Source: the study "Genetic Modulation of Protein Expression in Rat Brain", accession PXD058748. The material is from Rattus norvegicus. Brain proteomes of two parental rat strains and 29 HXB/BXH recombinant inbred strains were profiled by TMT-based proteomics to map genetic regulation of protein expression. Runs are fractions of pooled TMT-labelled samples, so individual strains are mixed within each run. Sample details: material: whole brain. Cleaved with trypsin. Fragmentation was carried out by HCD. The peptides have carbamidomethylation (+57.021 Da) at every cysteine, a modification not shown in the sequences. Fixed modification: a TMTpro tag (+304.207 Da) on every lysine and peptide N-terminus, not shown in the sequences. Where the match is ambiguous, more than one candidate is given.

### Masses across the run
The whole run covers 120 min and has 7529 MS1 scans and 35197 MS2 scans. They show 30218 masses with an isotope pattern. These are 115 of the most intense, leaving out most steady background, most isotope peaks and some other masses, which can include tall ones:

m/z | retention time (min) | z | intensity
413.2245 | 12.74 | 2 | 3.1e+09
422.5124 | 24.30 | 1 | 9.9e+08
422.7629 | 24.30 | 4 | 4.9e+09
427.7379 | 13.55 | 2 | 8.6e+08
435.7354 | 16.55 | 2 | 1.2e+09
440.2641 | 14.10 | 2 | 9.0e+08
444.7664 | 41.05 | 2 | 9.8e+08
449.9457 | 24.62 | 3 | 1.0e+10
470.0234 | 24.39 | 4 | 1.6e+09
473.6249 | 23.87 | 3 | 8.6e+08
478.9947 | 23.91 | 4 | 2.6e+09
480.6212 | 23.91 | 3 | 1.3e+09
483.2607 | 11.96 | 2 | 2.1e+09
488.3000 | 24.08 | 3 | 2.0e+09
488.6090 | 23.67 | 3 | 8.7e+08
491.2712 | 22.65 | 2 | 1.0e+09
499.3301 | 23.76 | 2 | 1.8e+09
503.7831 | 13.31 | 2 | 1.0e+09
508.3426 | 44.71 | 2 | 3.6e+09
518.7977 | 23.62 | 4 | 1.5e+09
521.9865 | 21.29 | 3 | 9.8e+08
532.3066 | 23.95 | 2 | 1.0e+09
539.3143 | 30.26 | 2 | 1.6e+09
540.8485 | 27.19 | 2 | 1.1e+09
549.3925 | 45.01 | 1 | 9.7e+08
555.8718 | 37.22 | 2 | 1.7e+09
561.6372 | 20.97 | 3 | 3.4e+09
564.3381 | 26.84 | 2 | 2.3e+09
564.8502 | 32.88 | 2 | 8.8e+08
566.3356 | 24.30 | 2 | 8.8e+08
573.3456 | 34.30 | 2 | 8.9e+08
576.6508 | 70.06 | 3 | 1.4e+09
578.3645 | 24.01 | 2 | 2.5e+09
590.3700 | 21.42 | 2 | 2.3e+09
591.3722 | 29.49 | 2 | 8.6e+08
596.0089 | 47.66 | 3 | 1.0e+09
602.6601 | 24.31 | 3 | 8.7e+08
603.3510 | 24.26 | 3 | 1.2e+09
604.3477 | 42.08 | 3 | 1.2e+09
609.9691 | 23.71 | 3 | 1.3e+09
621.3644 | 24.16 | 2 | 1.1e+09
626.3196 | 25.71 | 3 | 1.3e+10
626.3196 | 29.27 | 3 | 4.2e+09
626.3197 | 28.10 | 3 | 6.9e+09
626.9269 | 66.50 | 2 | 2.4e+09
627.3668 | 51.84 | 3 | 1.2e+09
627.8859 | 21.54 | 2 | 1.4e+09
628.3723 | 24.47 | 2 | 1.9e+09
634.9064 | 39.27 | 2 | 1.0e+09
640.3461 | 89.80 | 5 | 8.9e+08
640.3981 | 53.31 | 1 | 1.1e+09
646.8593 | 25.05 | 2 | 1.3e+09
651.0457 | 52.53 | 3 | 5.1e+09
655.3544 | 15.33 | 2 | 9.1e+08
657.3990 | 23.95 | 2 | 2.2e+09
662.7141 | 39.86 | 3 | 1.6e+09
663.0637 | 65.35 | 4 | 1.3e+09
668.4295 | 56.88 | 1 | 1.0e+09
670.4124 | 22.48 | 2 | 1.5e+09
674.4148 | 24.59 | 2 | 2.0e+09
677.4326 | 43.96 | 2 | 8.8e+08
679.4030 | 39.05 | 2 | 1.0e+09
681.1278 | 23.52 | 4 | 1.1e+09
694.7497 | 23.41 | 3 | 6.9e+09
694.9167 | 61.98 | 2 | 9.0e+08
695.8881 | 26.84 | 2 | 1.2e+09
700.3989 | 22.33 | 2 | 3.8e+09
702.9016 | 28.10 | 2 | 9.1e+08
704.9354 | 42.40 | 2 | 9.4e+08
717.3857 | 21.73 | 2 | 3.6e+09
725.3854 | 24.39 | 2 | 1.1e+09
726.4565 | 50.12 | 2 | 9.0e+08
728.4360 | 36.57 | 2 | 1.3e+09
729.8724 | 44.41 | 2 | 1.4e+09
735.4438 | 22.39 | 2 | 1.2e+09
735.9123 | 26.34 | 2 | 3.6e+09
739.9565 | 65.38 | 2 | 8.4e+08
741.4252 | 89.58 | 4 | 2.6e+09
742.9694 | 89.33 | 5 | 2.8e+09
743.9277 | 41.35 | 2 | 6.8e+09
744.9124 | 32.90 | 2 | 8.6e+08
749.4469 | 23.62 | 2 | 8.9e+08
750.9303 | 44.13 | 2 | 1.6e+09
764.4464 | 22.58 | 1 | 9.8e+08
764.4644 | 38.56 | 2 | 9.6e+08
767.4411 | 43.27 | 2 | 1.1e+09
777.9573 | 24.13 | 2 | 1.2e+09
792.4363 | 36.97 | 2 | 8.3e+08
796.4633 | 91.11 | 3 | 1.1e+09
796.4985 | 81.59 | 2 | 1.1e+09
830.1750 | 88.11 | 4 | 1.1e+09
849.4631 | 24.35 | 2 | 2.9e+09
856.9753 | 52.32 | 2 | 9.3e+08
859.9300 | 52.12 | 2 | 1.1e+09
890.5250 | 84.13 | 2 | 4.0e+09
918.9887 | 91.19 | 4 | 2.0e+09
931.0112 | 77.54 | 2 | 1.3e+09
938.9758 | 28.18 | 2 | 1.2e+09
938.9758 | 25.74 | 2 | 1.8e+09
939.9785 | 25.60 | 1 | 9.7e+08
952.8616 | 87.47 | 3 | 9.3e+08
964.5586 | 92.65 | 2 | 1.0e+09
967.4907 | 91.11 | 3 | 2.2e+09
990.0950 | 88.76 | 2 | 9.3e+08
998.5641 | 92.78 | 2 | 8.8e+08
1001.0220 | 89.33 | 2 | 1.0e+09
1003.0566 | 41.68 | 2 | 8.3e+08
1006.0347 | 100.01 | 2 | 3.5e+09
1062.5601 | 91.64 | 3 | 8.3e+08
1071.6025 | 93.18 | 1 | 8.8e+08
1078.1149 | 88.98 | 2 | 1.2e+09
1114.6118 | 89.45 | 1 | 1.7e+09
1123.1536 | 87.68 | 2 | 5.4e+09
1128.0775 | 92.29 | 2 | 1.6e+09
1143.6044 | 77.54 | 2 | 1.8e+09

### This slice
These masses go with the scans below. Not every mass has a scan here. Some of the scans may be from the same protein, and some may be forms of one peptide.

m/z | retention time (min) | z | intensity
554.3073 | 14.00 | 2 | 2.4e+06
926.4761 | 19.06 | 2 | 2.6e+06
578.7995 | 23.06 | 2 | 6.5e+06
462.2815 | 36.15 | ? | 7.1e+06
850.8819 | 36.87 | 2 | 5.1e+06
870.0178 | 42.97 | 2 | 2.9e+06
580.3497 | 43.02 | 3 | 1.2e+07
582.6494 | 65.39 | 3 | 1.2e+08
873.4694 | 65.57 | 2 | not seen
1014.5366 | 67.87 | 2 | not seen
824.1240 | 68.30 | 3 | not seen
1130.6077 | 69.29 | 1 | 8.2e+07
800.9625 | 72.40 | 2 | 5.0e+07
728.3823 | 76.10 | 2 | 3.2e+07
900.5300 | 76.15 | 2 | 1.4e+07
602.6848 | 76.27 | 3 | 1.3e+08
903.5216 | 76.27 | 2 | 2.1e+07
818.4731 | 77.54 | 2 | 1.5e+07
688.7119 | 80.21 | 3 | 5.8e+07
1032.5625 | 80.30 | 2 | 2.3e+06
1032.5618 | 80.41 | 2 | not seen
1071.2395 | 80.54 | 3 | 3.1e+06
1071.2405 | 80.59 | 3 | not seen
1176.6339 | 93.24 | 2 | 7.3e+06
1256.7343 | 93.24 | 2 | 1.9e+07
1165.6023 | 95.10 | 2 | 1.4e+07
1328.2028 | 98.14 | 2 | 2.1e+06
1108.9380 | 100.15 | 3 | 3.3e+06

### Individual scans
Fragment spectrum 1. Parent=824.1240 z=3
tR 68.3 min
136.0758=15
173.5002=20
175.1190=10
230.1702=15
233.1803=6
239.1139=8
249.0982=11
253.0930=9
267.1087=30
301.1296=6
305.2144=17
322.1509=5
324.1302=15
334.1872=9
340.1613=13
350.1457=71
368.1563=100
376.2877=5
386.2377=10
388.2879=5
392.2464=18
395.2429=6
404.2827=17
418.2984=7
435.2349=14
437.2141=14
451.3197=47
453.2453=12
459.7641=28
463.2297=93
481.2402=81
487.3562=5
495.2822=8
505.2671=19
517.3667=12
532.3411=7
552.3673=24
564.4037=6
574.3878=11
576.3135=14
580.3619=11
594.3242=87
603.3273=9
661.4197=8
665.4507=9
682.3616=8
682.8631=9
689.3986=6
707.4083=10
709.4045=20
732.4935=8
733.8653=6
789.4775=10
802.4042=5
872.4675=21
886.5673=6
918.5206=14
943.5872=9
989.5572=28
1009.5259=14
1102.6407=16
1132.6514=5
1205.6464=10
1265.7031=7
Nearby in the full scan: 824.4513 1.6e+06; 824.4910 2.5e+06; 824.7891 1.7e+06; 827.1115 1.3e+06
Candidates:
1. VLGSQEALYPVHYEEK, 0.90
From: Amine oxidase [flavin-containing] A (Maoa, P21396)
Fragment assignments:
  451.3197 y1 +K
  580.3619 y2 +E
  709.4045 y3 +E
  872.4675 y4 +Y
  1009.5259 y5 +H
  505.2671 y5++
  1205.6464 y7 +PV
  603.3273 y7++
  404.2827 b1 +V
  517.3667 b2 +L
  574.3878 b3 +G
  661.4197 b4 +S
  789.4775 b5 +Q
  918.5206 b6 +E
  989.5572 b7 +A
  1102.6407 b8 +L
  1265.7031 b9 +Y
  594.3242 y7-H2O++
  376.2877 a1
  334.1872 internal PVH
  136.0758 immonium Y
  305.2144 intact tag

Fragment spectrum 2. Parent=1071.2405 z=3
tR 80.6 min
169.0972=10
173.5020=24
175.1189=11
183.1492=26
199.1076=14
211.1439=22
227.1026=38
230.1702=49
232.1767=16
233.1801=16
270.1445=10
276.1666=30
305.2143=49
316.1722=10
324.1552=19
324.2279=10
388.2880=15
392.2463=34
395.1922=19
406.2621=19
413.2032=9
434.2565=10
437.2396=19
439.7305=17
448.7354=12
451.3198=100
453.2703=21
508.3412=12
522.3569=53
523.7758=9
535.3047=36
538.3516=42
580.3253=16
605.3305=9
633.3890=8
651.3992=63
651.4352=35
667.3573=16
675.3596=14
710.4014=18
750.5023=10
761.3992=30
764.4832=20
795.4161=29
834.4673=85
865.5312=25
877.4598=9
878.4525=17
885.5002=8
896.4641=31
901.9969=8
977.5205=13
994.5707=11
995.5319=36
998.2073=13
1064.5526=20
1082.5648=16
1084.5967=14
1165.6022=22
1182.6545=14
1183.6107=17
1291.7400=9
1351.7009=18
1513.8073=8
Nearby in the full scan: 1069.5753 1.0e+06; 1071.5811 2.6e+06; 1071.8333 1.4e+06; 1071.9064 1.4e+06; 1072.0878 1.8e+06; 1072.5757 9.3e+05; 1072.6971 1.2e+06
Candidates:
1. SSTSQTVSTPAPEPIIESTETIEAK, 0.99
From: Nucleoprotein TPR (Tpr, F1MA98)
Fragment assignments:
  451.3198 y1 +K
  522.3569 y2 +A
  651.3992 y3 +E
  764.4832 y4 +I
  865.5312 y5 +T
  994.5707 y6 +E
  1182.6545 y8 +ST
  392.2463 b1 +S
  580.3253 b3 +ST
  667.3573 b4 +S
  795.4161 b5 +Q
  896.4641 b6 +T
  995.5319 b7 +V
  1082.5648 b8 +S
  1183.6107 b9 +T
  1351.7009 b11 +PA
  633.3890 y3-H2O
  878.4525 b6-H2O
  977.5205 b7-H2O
  1064.5526 b8-H2O
  1165.6022 b9-H2O
  169.0972 internal PA
  183.1492 internal PI-CO
  199.1076 internal TP
  211.1439 internal PI
  227.1026 internal PE
  270.1445 internal TPA
  324.1552 internal PEP
  324.2279 internal PII
  395.1922 internal PAPE
  437.2396 internal PEPI
  453.2703 internal EPII
  605.3305 internal PAPEPI
  305.2143 intact tag

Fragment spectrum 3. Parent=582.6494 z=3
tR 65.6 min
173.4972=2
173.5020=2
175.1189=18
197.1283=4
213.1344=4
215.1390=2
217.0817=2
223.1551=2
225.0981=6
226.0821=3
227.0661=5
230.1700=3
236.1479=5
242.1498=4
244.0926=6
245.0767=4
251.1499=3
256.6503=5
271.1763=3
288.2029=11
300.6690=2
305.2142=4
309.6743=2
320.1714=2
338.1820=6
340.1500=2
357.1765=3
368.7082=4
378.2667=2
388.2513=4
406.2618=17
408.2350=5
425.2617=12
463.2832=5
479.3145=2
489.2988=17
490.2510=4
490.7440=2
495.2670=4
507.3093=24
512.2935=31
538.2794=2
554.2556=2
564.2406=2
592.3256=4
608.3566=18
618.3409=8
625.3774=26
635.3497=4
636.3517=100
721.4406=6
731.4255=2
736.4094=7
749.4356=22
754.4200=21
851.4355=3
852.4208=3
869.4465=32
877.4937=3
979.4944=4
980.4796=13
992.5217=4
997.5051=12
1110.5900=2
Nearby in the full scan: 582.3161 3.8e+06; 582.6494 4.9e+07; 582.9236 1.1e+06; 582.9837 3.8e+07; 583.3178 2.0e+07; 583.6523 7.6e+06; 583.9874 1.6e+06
Candidates:
1. TTELQDELSHLR, 0.99
From: Mitochondrial fission regulator 1-like (Mtfr1l, Q5XII9)
Fragment assignments:
  175.1189 y1 +R
  288.2029 y2 +L
  425.2617 y3 +H
  213.1344 y3++
  512.2935 y4 +S
  256.6503 y4++
  625.3774 y5 +L
  754.4200 y6 +E
  869.4465 y7 +D
  997.5051 y8 +Q
  1110.5900 y9 +L
  406.2618 b1 +T
  507.3093 b2 +T
  636.3517 b3 +E
  749.4356 b4 +L
  877.4937 b5 +Q
  992.5217 b6 +D
  271.1763 y2-NH3
  408.2350 y3-NH3
  495.2670 y4-NH3
  736.4094 y6-H2O
  368.7082 y6-H2O++
  851.4355 y7-H2O
  852.4208 y7-NH3
  979.4944 y8-H2O
  980.4796 y8-NH3
  490.2510 y8-H2O++
  490.7440 y8-NH3++
  489.2988 b2-H2O
  618.3409 b3-H2O
  731.4255 b4-H2O
  378.2667 a1
  479.3145 a2
  608.3566 a3
  721.4406 a4
  217.0817 internal DE-CO
  223.1551 internal HL-CO
  225.0981 internal SH
  227.0661 internal DE-H2O
  242.1498 internal LQ
  244.0926 internal QD
  245.0767 internal DE
  251.1499 internal HL
  320.1714 internal LSH-H2O
  338.1820 internal LSH
  357.1765 internal LQD
  305.2142 intact tag

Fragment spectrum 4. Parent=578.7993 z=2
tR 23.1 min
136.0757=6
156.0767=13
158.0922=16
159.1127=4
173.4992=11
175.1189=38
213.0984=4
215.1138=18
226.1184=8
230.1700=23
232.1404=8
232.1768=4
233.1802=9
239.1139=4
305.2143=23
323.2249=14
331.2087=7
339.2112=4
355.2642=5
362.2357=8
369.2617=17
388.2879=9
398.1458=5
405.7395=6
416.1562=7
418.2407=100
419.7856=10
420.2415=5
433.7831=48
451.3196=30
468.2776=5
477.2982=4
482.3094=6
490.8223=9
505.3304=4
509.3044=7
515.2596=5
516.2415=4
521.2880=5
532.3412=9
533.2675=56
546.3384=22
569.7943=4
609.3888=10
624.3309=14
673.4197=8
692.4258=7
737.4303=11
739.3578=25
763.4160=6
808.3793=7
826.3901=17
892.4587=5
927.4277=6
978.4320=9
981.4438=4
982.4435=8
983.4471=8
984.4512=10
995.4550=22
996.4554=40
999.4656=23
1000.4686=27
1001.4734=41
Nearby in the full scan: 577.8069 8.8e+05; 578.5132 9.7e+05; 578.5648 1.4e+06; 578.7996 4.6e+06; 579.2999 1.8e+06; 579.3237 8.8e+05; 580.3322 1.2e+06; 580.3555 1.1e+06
Candidates:
1. GFDDSVGR, 0.99
From: Nonsense-mediated mRNA decay factor SMG8 (Smg8, D3ZQ80)
Fragment assignments:
  175.1189 y1 +R
  232.1404 y2 +G
  331.2087 y3 +V
  418.2407 y4 +S
  533.2675 y5 +D
  362.2357 b1 +G
  509.3044 b2 +F
  624.3309 b3 +D
  739.3578 b4 +D
  826.3901 b5 +S
  158.0922 y1-NH3
  215.1138 y2-NH3
  515.2596 y5-H2O
  516.2415 y5-NH3
  808.3793 b5-H2O
  569.7943 p-H2O++
  305.2143 intact tag

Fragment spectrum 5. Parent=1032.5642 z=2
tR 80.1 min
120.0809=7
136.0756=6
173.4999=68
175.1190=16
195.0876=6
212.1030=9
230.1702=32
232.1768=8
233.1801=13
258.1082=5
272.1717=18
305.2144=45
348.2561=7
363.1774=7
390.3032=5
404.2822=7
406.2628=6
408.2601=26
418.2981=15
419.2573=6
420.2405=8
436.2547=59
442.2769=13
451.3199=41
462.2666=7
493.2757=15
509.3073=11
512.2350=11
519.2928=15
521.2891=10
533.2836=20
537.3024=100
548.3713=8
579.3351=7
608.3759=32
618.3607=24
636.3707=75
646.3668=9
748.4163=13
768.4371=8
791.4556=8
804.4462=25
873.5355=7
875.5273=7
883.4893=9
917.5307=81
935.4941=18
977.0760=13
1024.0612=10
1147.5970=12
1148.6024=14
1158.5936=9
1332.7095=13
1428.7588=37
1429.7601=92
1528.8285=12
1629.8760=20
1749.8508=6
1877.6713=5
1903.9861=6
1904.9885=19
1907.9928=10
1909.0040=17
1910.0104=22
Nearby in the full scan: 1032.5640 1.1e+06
Candidates:
1. MTVPGLEDLPQHGLPR, 0.99
From: Fatty acid synthase (Fasn, P12785)
Fragment assignments:
  175.1190 y1 +R
  272.1717 y2 +P
  442.2769 y4 +GL
  579.3351 y5 +H
  804.4462 y7 +PQ
  917.5307 y8 +L
  1428.7588 y13
  436.2547 b1 +M
  537.3024 b2 +T
  636.3707 b3 +V
  1147.5970 b8
  519.2928 b2-H2O
  618.3607 b3-H2O
  408.2601 a1
  509.3073 a2
  608.3759 a3
  195.0876 internal HG
  363.1774 internal PQH
  512.2350 internal PGLED
  533.2836 internal PQHGL
  305.2144 intact tag
  1148.6024 b8 iso1

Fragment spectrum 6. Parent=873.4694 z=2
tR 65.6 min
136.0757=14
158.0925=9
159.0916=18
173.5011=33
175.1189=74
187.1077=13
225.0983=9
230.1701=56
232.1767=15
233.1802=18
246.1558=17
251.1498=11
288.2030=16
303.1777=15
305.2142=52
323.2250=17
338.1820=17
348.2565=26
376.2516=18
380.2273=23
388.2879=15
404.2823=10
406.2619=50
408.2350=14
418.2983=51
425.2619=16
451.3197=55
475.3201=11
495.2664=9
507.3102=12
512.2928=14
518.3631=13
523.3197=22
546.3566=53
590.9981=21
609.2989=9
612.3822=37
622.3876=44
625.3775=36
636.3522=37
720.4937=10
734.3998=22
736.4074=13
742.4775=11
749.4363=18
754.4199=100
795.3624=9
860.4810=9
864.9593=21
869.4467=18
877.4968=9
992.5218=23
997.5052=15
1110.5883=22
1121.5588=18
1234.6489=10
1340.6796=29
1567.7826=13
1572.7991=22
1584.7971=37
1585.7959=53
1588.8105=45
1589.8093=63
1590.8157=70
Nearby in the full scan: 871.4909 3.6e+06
The same neutral mass as scan 3, in a different charge state and at about the same time. Shared peaks include scan 3's y2, y3, y4, y5, y6, y7, y8 and y9.
Candidates:
1. TTELQDELSHLR, 0.99
From: Mitochondrial fission regulator 1-like (Mtfr1l, Q5XII9)
Fragment assignments:
  175.1189 y1 +R
  288.2030 y2 +L
  425.2619 y3 +H
  512.2928 y4 +S
  625.3775 y5 +L
  754.4199 y6 +E
  869.4467 y7 +D
  997.5052 y8 +Q
  1110.5883 y9 +L
  1340.6796 y11 +TE
  406.2619 b1 +T
  507.3102 b2 +T
  636.3522 b3 +E
  749.4363 b4 +L
  877.4968 b5 +Q
  992.5218 b6 +D
  1121.5588 b7 +E
  1234.6489 b8 +L
  158.0925 y1-NH3
  408.2350 y3-NH3
  495.2664 y4-NH3
  736.4074 y6-H2O
  864.9593 p-NH3++
  338.1820 internal LSH
  305.2142 intact tag

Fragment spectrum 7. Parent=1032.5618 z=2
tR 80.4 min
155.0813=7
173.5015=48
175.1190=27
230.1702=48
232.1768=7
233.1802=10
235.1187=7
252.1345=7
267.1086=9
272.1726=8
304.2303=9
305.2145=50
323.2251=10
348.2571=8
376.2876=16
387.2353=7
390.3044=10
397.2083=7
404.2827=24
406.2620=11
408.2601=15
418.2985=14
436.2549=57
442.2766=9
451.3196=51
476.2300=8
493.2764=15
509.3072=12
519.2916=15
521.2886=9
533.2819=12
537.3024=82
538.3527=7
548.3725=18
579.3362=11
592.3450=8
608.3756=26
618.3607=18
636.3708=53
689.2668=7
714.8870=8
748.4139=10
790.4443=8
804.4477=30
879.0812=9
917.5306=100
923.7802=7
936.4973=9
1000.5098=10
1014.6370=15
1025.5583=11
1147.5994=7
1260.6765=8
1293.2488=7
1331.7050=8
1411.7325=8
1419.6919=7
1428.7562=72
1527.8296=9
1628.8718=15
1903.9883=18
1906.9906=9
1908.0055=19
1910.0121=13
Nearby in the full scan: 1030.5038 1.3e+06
Same precursor as scan 5 and at about the same time. The peaks in common include scan 5's b8, y1, y2, y4, y5, y7, y8 and y13.
Candidates:
1. MTVPGLEDLPQHGLPR, 0.99
From: Fatty acid synthase (Fasn, P12785)
Fragment assignments:
  175.1190 y1 +R
  272.1726 y2 +P
  442.2766 y4 +GL
  579.3362 y5 +H
  804.4477 y7 +PQ
  917.5306 y8 +L
  1331.7050 y12
  1428.7562 y13 +P
  714.8870 y13++
  1527.8296 y14 +V
  1628.8718 y15 +T
  436.2549 b1 +M
  537.3024 b2 +T
  636.3708 b3 +V
  790.4443 b5 +PG
  1147.5994 b8 +LED
  1260.6765 b9 +L
  1411.7325 y13-NH3
  519.2916 b2-H2O
  618.3607 b3-H2O
  936.4973 b15-H2O++
  408.2601 a1
  509.3072 a2
  608.3756 a3
  155.0813 internal PG
  397.2083 internal PGLE
  533.2819 internal PQHGL
  305.2145 intact tag

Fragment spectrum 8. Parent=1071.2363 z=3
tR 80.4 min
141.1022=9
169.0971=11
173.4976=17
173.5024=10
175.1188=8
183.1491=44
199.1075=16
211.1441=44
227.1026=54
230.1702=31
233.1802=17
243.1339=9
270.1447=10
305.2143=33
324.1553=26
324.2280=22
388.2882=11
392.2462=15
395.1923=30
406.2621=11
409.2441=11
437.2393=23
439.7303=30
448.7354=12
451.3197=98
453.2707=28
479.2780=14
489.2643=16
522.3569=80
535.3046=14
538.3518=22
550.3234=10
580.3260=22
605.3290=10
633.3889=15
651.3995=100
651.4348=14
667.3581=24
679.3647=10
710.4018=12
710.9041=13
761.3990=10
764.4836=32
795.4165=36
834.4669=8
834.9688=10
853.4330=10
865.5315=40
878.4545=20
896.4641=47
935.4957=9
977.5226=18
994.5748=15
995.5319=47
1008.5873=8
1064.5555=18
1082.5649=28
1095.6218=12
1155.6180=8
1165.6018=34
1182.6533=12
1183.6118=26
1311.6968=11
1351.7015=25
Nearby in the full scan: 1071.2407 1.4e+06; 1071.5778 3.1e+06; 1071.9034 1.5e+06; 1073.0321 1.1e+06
Same precursor as scan 2 and at about the same time. The peaks in common include scan 2's b11, y1, y2, y3, y4, y5, y6 and y8.
Candidates:
1. SSTSQTVSTPAPEPIIESTETIEAK, 0.99
From: Nucleoprotein TPR (Tpr, F1MA98)
Fragment assignments:
  451.3197 y1 +K
  522.3569 y2 +A
  651.3995 y3 +E
  764.4836 y4 +I
  865.5315 y5 +T
  994.5748 y6 +E
  1095.6218 y7 +T
  1182.6533 y8 +S
  1311.6968 y9 +E
  392.2462 b1 +S
  479.2780 b2 +S
  580.3260 b3 +T
  667.3581 b4 +S
  795.4165 b5 +Q
  896.4641 b6 +T
  995.5319 b7 +V
  1082.5649 b8 +S
  1183.6118 b9 +T
  1351.7015 b11 +PA
  633.3889 y3-H2O
  878.4545 b6-H2O
  977.5226 b7-H2O
  1064.5555 b8-H2O
  1165.6018 b9-H2O
  1155.6180 a9
  141.1022 internal PA-CO
  169.0971 internal PA
  183.1491 internal PI-CO
  199.1075 internal TP
  211.1441 internal PI
  227.1026 internal PE
  243.1339 internal IE
  270.1447 internal TPA
  324.1553 internal PEP
  324.2280 internal PII
  395.1923 internal PAPE
  437.2393 internal PEPI
  453.2707 internal EPII
  550.3234 internal PEPII
  605.3290 internal PAPEPI
  679.3647 internal PEPIIE
  305.2143 intact tag

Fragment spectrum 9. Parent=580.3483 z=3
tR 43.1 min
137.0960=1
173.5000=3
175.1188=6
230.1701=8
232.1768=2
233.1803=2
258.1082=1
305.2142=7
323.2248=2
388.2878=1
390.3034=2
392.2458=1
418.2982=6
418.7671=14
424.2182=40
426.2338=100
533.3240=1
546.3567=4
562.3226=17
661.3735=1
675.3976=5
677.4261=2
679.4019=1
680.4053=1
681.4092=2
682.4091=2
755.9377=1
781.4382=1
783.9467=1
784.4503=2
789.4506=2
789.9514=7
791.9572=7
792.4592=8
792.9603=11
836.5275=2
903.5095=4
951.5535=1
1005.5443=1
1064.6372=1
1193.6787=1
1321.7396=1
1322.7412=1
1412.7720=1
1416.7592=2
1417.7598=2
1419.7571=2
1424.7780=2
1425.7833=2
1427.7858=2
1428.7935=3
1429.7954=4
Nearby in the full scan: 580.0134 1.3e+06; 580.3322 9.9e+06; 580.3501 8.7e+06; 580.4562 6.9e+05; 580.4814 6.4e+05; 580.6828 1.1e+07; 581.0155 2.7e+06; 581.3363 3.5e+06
Candidates:
1. IQEEISQKR, 0.90
From: Palmdelphin (Palmd, Q4KM62)
Fragment assignments:
  175.1188 y1 +R
  1064.6372 y6
  1193.6787 y7 +E
  1321.7396 y8 +Q
  661.3735 y8++
  418.2982 b1 +I
  546.3567 b2 +Q
  675.3976 b3 +E
  390.3034 a1
  305.2142 intact tag
  1322.7412 y8 iso1

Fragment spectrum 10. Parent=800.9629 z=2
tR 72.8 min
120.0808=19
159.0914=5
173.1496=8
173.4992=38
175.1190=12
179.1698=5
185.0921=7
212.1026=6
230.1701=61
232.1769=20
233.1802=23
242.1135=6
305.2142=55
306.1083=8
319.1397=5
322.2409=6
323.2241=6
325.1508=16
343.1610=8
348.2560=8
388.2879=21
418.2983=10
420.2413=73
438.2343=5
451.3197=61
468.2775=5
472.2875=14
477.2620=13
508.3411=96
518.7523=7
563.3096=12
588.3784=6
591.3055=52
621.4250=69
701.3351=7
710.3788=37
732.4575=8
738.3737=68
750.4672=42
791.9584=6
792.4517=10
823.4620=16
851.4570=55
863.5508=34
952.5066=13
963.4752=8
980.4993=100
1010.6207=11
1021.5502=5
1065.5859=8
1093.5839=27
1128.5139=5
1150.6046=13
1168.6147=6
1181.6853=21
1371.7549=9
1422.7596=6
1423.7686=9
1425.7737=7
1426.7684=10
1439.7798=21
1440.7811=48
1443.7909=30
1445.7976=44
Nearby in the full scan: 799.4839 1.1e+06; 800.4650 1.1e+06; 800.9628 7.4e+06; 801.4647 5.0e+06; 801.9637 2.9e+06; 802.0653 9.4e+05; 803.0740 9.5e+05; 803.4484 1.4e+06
Candidates:
1. DGNFLELGK, 0.99
From: Voltage-dependent calcium channel subunit alpha-2/delta-3 (Cacna2d3, Q8CFG5)
Fragment assignments:
  451.3197 y1 +K
  508.3411 y2 +G
  621.4250 y3 +L
  750.4672 y4 +E
  863.5508 y5 +L
  1010.6207 y6 +F
  1181.6853 y8 +GN
  420.2413 b1 +D
  477.2620 b2 +G
  591.3055 b3 +N
  738.3737 b4 +F
  851.4570 b5 +L
  980.4993 b6 +E
  1093.5839 b7 +L
  1150.6046 b8 +G
  732.4575 y4-H2O
  963.4752 b6-NH3
  563.3096 a3
  710.3788 a4
  823.4620 a5
  952.5066 a6
  1065.5859 a7
  791.9584 p-H2O++
  792.4517 p-NH3++
  319.1397 internal GNF
  120.0808 immonium F
  305.2142 intact tag

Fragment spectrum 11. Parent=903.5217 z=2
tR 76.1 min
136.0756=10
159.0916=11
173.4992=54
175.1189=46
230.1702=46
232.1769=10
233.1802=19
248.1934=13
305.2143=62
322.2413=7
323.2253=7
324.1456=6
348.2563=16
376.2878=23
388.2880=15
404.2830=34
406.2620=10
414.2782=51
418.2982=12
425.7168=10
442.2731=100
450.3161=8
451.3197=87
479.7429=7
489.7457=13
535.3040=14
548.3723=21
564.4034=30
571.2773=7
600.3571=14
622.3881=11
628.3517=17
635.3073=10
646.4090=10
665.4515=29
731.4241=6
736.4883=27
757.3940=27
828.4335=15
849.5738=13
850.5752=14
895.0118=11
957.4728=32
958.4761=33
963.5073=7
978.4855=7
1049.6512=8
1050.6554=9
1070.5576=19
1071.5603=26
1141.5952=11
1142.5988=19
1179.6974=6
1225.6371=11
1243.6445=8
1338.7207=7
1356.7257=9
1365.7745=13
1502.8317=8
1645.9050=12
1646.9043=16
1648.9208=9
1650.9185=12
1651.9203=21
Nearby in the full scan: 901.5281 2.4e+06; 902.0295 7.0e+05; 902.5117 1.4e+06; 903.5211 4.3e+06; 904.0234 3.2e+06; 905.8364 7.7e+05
Candidates:
1. HWEAELATLK, 0.99
From: Homer protein homolog 1 (Homer1, Q9Z214)
Fragment assignments:
  451.3197 y1 +K
  564.4034 y2 +L
  665.4515 y3 +T
  736.4883 y4 +A
  849.5738 y5 +L
  1049.6512 y7 +AE
  442.2731 b1 +H
  628.3517 b2 +W
  757.3940 b3 +E
  828.4335 b4 +A
  957.4728 b5 +E
  1070.5576 b6 +L
  1141.5952 b7 +A
  414.2782 a1
  600.3571 a2
  895.0118 p-NH3++
  159.0916 immonium W
  305.2143 intact tag
  958.4761 b5 iso1
  1050.6554 y7 iso1

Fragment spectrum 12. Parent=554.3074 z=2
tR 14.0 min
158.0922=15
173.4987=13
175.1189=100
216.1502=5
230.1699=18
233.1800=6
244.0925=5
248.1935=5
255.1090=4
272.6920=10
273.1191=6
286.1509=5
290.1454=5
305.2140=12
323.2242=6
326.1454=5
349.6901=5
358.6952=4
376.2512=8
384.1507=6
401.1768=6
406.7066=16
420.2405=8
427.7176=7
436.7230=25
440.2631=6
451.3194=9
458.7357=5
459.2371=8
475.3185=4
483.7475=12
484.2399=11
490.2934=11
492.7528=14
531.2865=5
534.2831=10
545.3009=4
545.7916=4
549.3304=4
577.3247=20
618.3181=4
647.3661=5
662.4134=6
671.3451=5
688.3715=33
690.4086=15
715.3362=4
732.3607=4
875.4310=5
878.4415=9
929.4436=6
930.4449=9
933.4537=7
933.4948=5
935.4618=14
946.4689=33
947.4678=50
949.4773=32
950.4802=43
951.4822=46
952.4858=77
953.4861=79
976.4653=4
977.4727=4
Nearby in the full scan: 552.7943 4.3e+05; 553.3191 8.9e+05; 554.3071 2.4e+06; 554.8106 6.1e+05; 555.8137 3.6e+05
Candidates:
1. ANSLQDR, 0.99
From: ASXL transcriptional regulator 1 (Asxl1, A0A8I6GKY0)
Fragment assignments:
  175.1189 y1 +R
  290.1454 y2 +D
  531.2865 y4 +LQ
  618.3181 y5 +S
  732.3607 y6 +N
  376.2512 b1 +A
  490.2934 b2 +N
  577.3247 b3 +S
  690.4086 b4 +L
  933.4948 b6 +QD
  158.0922 y1-NH3
  273.1191 y2-NH3
  401.1768 y3-NH3
  715.3362 y6-NH3
  549.3304 a3
  662.4134 a4
  545.3009 p-H2O++
  545.7916 p-NH3++
  305.2140 intact tag

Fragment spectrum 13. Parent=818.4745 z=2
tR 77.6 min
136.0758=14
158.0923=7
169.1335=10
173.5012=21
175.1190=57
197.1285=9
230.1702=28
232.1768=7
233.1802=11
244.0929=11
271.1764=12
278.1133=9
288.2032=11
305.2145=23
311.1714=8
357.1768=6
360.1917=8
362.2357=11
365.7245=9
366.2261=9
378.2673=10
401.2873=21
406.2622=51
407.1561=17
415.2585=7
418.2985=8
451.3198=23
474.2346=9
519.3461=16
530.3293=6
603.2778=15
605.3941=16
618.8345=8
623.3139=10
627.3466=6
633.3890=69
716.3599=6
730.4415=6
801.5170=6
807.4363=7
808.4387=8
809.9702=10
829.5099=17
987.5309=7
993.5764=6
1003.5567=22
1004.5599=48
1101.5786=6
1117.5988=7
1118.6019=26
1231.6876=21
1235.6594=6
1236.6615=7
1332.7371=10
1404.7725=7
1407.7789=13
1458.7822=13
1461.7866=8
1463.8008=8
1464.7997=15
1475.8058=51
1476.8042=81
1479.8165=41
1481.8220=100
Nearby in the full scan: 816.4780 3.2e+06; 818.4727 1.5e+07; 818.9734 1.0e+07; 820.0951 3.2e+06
Candidates:
1. TLNPVYNEILR, 0.99
From: Synaptotagmin-like protein 2 (Sytl2, A0A8I6AM63)
Fragment assignments:
  175.1190 y1 +R
  288.2032 y2 +L
  401.2873 y3 +I
  530.3293 y4 +E
  807.4363 y6 +YN
  1003.5567 y8 +PV
  1117.5988 y9 +N
  406.2622 b1 +T
  519.3461 b2 +L
  633.3890 b3 +N
  730.4415 b4 +P
  829.5099 b5 +V
  1235.6594 b8 +YNE
  158.0923 y1-NH3
  271.1764 y2-NH3
  627.3466 y5-NH3
  378.2673 a1
  605.3941 a3
  801.5170 a5
  311.1714 internal NPV
  357.1768 internal NEI
  360.1917 internal PVY
  407.1561 internal YNE
  474.2346 internal NPVY
  603.2778 internal PVYNE
  716.3599 internal PVYNEI
  136.0758 immonium Y
  305.2145 intact tag
  1236.6615 b8 iso1

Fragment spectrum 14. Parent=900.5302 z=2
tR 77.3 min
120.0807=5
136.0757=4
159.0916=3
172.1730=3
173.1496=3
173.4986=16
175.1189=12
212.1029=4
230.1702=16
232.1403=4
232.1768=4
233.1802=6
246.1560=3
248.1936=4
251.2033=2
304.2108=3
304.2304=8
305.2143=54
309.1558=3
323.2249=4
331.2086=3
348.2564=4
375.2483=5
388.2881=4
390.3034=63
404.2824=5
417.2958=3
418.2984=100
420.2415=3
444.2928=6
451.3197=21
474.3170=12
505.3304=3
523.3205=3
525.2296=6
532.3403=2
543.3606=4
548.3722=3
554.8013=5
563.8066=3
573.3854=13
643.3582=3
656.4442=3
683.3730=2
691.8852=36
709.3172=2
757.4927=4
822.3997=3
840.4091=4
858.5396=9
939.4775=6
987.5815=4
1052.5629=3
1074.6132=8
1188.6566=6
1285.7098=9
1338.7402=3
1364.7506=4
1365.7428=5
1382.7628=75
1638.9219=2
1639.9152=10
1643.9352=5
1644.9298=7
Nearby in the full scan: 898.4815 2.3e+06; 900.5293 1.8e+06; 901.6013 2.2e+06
Candidates:
1. IPPNSETTLVLVGR, 0.99
From: Band 3 anion transport protein (Slc4a1, P23562)
Fragment assignments:
  175.1189 y1 +R
  232.1403 y2 +G
  331.2086 y3 +V
  444.2928 y4 +L
  543.3606 y5 +V
  656.4442 y6 +L
  757.4927 y7 +T
  858.5396 y8 +T
  987.5815 y9 +E
  1074.6132 y10 +S
  1188.6566 y11 +N
  1285.7098 y12 +P
  643.3582 y12++
  1382.7628 y13 +P
  691.8852 y13++
  418.2984 b1 +I
  1364.7506 y13-H2O
  1365.7428 y13-NH3
  683.3730 y13-NH3++
  390.3034 a1
  212.1029 internal PN
  309.1558 internal PPN
  525.2296 internal PPNSE
  305.2143 intact tag

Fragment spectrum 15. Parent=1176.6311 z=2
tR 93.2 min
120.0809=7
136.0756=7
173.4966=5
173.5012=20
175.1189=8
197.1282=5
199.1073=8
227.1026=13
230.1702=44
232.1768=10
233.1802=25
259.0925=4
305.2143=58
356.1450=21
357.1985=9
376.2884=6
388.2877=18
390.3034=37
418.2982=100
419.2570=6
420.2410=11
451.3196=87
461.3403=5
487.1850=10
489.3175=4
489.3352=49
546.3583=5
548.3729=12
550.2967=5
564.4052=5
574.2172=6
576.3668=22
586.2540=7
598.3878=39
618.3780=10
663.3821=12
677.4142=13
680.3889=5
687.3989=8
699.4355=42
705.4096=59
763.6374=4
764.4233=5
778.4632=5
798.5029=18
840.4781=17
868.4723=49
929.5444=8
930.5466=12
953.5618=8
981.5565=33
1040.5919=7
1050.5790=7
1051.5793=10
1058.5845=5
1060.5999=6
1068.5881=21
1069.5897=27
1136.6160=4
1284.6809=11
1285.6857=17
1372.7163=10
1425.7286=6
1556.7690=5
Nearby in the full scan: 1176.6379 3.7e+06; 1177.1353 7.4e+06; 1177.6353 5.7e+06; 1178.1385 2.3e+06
Candidates:
1. LASEYLSPEEMVTFK, 0.99
From: U4/U6.U5 tri-snRNP-associated protein 1 (Sart1, Q5XIW8)
Fragment assignments:
  451.3196 y1 +K
  598.3878 y2 +F
  699.4355 y3 +T
  798.5029 y4 +V
  929.5444 y5 +M
  1058.5845 y6 +E
  1284.6809 y8 +PE
  418.2982 b1 +L
  489.3352 b2 +A
  576.3668 b3 +S
  705.4096 b4 +E
  868.4723 b5 +Y
  981.5565 b6 +L
  1068.5881 b7 +S
  687.3989 b4-H2O
  1050.5790 b7-H2O
  390.3034 a1
  461.3403 a2
  548.3729 a3
  677.4142 a4
  840.4781 a5
  953.5618 a6
  1040.5919 a7
  199.1073 internal PE-CO
  227.1026 internal PE
  259.0925 internal EE
  356.1450 internal PEE
  487.1850 internal PEEM
  586.2540 internal PEEMV
  120.0809 immonium F
  136.0756 immonium Y
  305.2143 intact tag
  1051.5793 b7-H2O iso1
  1069.5897 b7 iso1
  1285.6857 y8 iso1

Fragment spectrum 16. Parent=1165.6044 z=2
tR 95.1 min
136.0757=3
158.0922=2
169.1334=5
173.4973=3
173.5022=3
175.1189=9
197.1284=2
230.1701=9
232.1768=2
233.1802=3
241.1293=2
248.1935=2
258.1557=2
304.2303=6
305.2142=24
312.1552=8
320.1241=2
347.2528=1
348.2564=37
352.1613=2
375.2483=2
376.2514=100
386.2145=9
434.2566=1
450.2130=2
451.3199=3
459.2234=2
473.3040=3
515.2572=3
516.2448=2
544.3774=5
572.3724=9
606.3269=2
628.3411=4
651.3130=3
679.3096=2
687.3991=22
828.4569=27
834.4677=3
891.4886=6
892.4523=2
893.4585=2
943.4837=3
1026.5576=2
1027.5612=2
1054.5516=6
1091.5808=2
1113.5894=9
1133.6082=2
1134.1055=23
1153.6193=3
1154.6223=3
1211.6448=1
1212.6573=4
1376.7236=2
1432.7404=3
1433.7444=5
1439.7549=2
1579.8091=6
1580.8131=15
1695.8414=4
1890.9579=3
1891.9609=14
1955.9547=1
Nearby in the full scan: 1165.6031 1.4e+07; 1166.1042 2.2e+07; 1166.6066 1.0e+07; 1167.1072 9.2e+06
Candidates:
1. APVDFGYVGIDSILEQM[Oxidation]R, 0.99
From: Septin-9 (Septin9, Q9QZR6)
Fragment assignments:
  175.1189 y1 +R
  450.2130 y3 +QM[Oxidation]
  892.4523 y7
  376.2514 b1 +A
  473.3040 b2 +P
  572.3724 b3 +V
  687.3991 b4 +D
  834.4677 b5 +F
  891.4886 b6 +G
  1054.5516 b7 +Y
  1153.6193 b8 +V
  158.0922 y1-NH3
  258.1557 y2-CH4SO
  386.2145 y3-CH4SO
  515.2572 y4-CH4SO
  628.3411 y5-CH4SO
  828.4569 y7-CH4SO
  943.4837 y8-CH4SO
  1113.5894 y10-CH4SO
  1212.6573 y11-CH4SO
  1432.7404 y13-CH4SO
  1579.8091 y14-CH4SO
  1890.9579 y17-CH4SO
  348.2564 a1
  544.3774 a3
  1026.5576 a7
  1133.6082 p-CH4SO++
  169.1334 internal PV-CO
  197.1284 internal PV
  312.1552 internal PVD
  320.1241 internal DFG
  459.2234 internal PVDF
  516.2448 internal PVDFG
  679.3096 internal PVDFGY
  136.0757 immonium Y
  305.2142 intact tag
  893.4585 y7 iso1
  1027.5612 a7 iso1
  1154.6223 b8 iso1

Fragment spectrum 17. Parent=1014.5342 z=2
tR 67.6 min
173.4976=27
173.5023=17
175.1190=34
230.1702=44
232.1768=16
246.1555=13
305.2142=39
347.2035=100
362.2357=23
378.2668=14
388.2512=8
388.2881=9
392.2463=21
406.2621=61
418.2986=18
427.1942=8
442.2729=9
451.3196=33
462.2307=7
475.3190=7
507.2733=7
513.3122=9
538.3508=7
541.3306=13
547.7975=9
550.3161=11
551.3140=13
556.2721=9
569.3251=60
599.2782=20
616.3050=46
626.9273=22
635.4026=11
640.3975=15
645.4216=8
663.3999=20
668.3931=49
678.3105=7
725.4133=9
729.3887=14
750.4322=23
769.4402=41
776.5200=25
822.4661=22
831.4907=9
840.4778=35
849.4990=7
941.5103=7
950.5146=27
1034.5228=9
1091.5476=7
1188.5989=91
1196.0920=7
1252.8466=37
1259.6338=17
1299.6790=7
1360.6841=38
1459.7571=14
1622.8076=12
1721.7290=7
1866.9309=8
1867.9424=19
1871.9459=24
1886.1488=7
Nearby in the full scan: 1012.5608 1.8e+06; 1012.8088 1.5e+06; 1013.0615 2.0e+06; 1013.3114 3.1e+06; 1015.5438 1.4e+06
Candidates:
1. TYVTAPGTGFLPGDTAR, 0.99
From: tRNA N6-adenosine threonylcarbamoyltransferase (Osgep, Q9WVS2)
Fragment assignments:
  175.1190 y1 +R
  246.1555 y2 +A
  347.2035 y3 +T
  462.2307 y4 +D
  616.3050 y6 +PG
  729.3887 y7 +L
  1034.5228 y10 +TGF
  1091.5476 y11 +G
  1188.5989 y12 +P
  1259.6338 y13 +A
  1360.6841 y14 +T
  1459.7571 y15 +V
  1622.8076 y16 +Y
  406.2621 b1 +T
  569.3251 b2 +Y
  668.3931 b3 +V
  769.4402 b4 +T
  840.4778 b5 +A
  1299.6790 b10
  599.2782 y6-NH3
  551.3140 b2-H2O
  822.4661 b5-H2O
  378.2668 a1
  541.3306 a2
  640.3975 a3
  305.2142 intact tag

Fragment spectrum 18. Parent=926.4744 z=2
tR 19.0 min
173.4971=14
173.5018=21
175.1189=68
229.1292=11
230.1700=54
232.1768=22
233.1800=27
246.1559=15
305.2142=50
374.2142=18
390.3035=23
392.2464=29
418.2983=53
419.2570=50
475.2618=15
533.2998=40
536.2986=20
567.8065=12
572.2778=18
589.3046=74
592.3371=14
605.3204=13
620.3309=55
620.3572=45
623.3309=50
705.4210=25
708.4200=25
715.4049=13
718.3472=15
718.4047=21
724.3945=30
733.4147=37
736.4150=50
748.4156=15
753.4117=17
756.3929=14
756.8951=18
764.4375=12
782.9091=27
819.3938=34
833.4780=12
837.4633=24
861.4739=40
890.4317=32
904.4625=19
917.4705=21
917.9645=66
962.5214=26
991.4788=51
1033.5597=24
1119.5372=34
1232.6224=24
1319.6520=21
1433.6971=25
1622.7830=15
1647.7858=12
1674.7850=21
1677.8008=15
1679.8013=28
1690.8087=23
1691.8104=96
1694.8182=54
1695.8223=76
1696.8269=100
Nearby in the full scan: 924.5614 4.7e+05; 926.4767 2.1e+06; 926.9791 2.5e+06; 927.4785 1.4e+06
Candidates:
1. NNSLQTATENTQAR, 0.99
From: peptidylprolyl isomerase (Fkbp15, A0A8I6A7U0)
Fragment assignments:
  175.1189 y1 +R
  246.1559 y2 +A
  374.2142 y3 +Q
  475.2618 y4 +T
  589.3046 y5 +N
  718.3472 y6 +E
  819.3938 y7 +T
  890.4317 y8 +A
  991.4788 y9 +T
  1119.5372 y10 +Q
  1232.6224 y11 +L
  1319.6520 y12 +S
  1433.6971 y13 +N
  419.2570 b1 +N
  533.2998 b2 +N
  620.3309 b3 +S
  733.4147 b4 +L
  861.4739 b5 +Q
  962.5214 b6 +T
  1033.5597 b7 +A
  229.1292 y2-NH3
  572.2778 y5-NH3
  715.4049 b4-H2O
  592.3371 a3
  705.4210 a4
  833.4780 a5
  917.4705 p-H2O++
  917.9645 p-NH3++
  305.2142 intact tag

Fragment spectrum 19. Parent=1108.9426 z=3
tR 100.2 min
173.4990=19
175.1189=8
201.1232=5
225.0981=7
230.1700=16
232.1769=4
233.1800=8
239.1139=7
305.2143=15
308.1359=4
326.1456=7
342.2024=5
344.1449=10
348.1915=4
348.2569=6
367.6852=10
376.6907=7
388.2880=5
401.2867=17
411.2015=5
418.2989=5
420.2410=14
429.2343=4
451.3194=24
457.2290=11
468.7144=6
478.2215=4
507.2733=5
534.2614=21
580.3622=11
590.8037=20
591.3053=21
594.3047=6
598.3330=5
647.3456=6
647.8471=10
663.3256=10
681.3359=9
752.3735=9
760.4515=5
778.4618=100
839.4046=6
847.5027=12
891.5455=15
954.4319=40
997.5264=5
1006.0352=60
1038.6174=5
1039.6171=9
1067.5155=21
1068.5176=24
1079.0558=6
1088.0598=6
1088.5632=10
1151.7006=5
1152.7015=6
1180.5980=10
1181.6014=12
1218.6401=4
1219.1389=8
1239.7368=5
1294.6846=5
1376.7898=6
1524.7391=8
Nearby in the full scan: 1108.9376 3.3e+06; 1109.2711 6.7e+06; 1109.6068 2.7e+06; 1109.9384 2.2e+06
Candidates:
1. DSSSASDILLDDIVLTHSLFLPTEK, 0.99
From: Rap guanine nucleotide exchange factor like 1 (Rapgefl1, A0A8J8XFA0)
Fragment assignments:
  451.3194 y1 +K
  580.3622 y2 +E
  778.4618 y4 +PT
  891.5455 y5 +L
  1038.6174 y6 +F
  1151.7006 y7 +L
  420.2410 b1 +D
  507.2733 b2 +S
  594.3047 b3 +S
  681.3359 b4 +S
  752.3735 b5 +A
  839.4046 b6 +S
  954.4319 b7 +D
  1067.5155 b8 +I
  1180.5980 b9 +L
  760.4515 y4-H2O
  663.3256 b4-H2O
  308.1359 internal THS-H2O
  326.1456 internal THS
  342.2024 internal DIL
  344.1449 internal LDD
  348.1915 internal SLF
  429.2343 internal SDIL
  457.2290 internal LLDD
  305.2143 intact tag
  1068.5176 b8 iso1
  1152.7015 y7 iso1
  1181.6014 b9 iso1

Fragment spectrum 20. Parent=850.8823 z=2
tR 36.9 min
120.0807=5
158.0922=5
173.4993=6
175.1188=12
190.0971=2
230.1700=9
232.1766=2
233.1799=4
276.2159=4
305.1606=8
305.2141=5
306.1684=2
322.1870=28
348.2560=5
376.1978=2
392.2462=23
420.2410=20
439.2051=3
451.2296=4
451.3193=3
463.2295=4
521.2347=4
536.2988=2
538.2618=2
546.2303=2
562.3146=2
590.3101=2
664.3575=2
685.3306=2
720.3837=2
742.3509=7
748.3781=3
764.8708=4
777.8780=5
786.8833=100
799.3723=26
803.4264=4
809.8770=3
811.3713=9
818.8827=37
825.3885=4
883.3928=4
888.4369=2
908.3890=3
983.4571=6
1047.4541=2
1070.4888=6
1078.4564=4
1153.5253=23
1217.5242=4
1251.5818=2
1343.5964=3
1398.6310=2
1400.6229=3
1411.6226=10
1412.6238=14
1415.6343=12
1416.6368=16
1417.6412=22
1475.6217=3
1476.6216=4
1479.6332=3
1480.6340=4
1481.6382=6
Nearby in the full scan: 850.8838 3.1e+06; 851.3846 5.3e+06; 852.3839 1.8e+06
Candidates:
1. DM[Oxidation]SGTM[Oxidation]GFSEFR, 0.99
From: Sorcin (Sri, A0ABK0LNI2)
Fragment assignments:
  175.1188 y1 +R
  322.1870 y2 +F
  451.2296 y3 +E
  538.2618 y4 +S
  685.3306 y5 +F
  742.3509 y6 +G
  1047.4541 y9 +GTM[Oxidation]
  420.2410 b1 +D
  158.0922 y1-NH3
  305.1606 y2-NH3
  521.2347 y4-NH3
  825.3885 y7-CH4SO
  983.4571 y9-CH4SO
  1070.4888 y10-CH4SO
  1217.5242 y11-CH4SO
  590.3101 b3-CH4SO
  748.3781 b5-CH4SO
  392.2462 a1
  818.8827 p-CH4SO++
  120.0807 immonium F
  305.2141 intact tag

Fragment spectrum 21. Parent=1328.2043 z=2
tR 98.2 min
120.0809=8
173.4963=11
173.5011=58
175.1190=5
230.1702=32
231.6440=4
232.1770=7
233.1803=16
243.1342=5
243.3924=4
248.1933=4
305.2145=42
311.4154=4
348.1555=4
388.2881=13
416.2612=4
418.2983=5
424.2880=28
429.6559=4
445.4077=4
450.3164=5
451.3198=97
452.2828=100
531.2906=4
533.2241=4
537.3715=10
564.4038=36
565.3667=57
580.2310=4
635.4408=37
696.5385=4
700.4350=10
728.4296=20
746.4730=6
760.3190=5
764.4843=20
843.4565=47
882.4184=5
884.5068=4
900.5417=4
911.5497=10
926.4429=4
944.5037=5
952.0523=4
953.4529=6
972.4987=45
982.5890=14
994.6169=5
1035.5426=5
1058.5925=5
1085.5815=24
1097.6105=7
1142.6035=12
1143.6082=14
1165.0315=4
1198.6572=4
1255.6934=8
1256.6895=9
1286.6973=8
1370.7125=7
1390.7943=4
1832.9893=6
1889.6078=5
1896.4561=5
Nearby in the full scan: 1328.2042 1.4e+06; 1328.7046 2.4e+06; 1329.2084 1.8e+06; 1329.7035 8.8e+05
Candidates:
1. FLYDELGLDSTDAFEALK, 0.99
From: Prolyl endopeptidase-like (Prepl, Q5HZA6)
Fragment assignments:
  451.3198 y1 +K
  564.4038 y2 +L
  635.4408 y3 +A
  764.4843 y4 +E
  911.5497 y5 +F
  982.5890 y6 +A
  1097.6105 y7 +D
  1198.6572 y8 +T
  452.2828 b1 +F
  565.3667 b2 +L
  728.4296 b3 +Y
  843.4565 b4 +D
  972.4987 b5 +E
  1085.5815 b6 +L
  1142.6035 b7 +G
  1255.6934 b8 +L
  1370.7125 b9 +D
  746.4730 y4-H2O
  424.2880 a1
  537.3715 a2
  700.4350 a3
  944.5037 a5
  243.1342 internal EL
  348.1555 internal AFE
  120.0809 immonium F
  305.2145 intact tag
  1143.6082 b7 iso1
  1256.6895 b8 iso1

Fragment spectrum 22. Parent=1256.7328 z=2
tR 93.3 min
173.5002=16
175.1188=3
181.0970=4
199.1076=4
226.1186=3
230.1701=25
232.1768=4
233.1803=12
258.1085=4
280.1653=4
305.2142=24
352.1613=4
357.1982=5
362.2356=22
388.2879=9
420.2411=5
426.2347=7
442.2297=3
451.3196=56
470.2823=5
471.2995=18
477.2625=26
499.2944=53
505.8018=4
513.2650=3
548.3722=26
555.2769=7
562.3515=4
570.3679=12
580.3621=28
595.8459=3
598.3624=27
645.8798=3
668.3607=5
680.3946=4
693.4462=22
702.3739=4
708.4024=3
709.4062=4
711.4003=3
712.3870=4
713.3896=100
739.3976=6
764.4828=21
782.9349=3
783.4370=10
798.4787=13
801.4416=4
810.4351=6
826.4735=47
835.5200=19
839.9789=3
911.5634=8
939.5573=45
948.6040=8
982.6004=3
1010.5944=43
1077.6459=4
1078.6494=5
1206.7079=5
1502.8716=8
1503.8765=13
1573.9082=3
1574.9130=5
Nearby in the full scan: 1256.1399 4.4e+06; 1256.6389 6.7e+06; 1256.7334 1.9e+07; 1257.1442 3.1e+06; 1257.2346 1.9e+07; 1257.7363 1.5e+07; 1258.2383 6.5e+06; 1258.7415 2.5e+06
Candidates:
1. GHVDILAPTVQELAALEK, 0.99
From: ATP-dependent RNA helicase DDX1 (Ddx1, Q641Y8)
Fragment assignments:
  451.3196 y1 +K
  580.3621 y2 +E
  693.4462 y3 +L
  764.4828 y4 +A
  835.5200 y5 +A
  948.6040 y6 +L
  1077.6459 y7 +E
  1502.8716 y11
  1573.9082 y12 +A
  362.2356 b1 +G
  499.2944 b2 +H
  598.3624 b3 +V
  713.3896 b4 +D
  826.4735 b5 +I
  939.5573 b6 +L
  1010.5944 b7 +A
  782.9349 b12++
  562.3515 y2-H2O
  595.8459 b9-H2O++
  709.4062 b11-H2O++
  471.2995 a2
  570.3679 a3
  798.4787 a5
  911.5634 a6
  982.6004 a7
  181.0970 internal PT-H2O
  199.1076 internal PT
  258.1085 internal QE
  352.1613 internal HVD
  426.2347 internal PTVQ
  442.2297 internal QELA
  555.2769 internal PTVQE
  668.3607 internal PTVQEL
  305.2142 intact tag
  1078.6494 y7 iso1
  1503.8765 y11 iso1
  1574.9130 y12 iso1

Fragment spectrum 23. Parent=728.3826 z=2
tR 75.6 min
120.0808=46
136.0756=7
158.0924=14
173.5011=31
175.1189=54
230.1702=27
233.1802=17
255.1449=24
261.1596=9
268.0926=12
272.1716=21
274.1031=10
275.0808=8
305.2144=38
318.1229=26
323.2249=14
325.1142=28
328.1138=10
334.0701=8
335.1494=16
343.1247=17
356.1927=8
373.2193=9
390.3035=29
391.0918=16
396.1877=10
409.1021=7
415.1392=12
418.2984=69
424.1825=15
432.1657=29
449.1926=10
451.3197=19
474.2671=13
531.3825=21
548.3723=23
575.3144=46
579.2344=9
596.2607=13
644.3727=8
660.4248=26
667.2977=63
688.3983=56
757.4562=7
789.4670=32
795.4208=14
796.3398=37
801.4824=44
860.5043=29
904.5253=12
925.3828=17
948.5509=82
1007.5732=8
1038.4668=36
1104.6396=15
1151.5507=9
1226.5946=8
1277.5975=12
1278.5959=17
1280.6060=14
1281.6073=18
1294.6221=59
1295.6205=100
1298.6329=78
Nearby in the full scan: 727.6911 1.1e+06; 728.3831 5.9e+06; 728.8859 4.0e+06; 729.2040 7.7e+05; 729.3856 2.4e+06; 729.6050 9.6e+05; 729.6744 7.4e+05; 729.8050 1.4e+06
Candidates:
1. LLEEAFNCR, 0.99
From: Thimet oligopeptidase (Thop1, P24155)
Fragment assignments:
  175.1189 y1 +R
  335.1494 y2 +C
  449.1926 y3 +N
  596.2607 y4 +F
  667.2977 y5 +A
  796.3398 y6 +E
  925.3828 y7 +E
  1038.4668 y8 +L
  418.2984 b1 +L
  531.3825 b2 +L
  660.4248 b3 +E
  789.4670 b4 +E
  860.5043 b5 +A
  1007.5732 b6 +F
  158.0924 y1-NH3
  318.1229 y2-NH3
  432.1657 y3-NH3
  579.2344 y4-NH3
  390.3035 a1
  120.0808 immonium F
  305.2144 intact tag

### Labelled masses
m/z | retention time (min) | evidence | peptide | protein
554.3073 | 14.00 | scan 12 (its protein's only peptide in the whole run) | ANSLQDR | Asxl1 (rests on one peptide)
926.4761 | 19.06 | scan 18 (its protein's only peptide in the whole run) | NNSLQTATENTQAR | Fkbp15 (rests on one peptide)
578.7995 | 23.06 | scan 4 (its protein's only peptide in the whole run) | GFDDSVGR | Smg8 (rests on one peptide)
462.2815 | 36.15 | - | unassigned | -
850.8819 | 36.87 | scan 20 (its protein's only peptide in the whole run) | DM[Oxidation]SGTM[Oxidation]GFSEFR | Sri (rests on one peptide)
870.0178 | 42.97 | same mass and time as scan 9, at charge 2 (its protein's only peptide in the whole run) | IQEEISQKR | Palmd (rests on one peptide)
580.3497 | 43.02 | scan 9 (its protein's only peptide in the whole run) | IQEEISQKR | Palmd (rests on one peptide)
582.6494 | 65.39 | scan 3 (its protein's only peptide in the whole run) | TTELQDELSHLR | Mtfr1l (rests on one peptide)
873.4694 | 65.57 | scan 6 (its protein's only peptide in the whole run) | TTELQDELSHLR | Mtfr1l (rests on one peptide)
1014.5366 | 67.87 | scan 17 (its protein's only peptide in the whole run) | TYVTAPGTGFLPGDTAR | Osgep (rests on one peptide)
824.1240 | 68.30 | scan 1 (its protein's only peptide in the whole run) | VLGSQEALYPVHYEEK | Maoa (rests on one peptide)
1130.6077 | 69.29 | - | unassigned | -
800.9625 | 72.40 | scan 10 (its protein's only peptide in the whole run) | DGNFLELGK | Cacna2d3 (rests on one peptide)
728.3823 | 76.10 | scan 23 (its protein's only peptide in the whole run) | LLEEAFNCR | Thop1 (rests on one peptide)
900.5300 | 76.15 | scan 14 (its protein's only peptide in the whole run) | IPPNSETTLVLVGR | Slc4a1 (rests on one peptide)
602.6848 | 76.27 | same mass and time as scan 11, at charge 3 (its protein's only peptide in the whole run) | HWEAELATLK | Homer1 (rests on one peptide)
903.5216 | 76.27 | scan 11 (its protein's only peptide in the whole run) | HWEAELATLK | Homer1 (rests on one peptide)
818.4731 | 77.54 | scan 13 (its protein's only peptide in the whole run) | TLNPVYNEILR | Sytl2 (rests on one peptide)
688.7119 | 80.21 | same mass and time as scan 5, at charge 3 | MTVPGLEDLPQHGLPR | Fasn
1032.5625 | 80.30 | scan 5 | MTVPGLEDLPQHGLPR | Fasn
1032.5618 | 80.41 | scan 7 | MTVPGLEDLPQHGLPR | Fasn
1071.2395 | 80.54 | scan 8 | SSTSQTVSTPAPEPIIESTETIEAK | Tpr
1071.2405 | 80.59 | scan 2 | SSTSQTVSTPAPEPIIESTETIEAK | Tpr
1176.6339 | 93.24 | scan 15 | LASEYLSPEEMVTFK | Sart1
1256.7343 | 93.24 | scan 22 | GHVDILAPTVQELAALEK | Ddx1
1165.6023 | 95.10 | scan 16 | APVDFGYVGIDSILEQM[Oxidation]R | Septin9
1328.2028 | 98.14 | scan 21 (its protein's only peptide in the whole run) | FLYDELGLDSTDAFEALK | Prepl (rests on one peptide)
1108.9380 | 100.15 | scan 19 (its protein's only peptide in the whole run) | DSSSASDILLDDIVLTHSLFLPTEK | Rapgefl1 (rests on one peptide)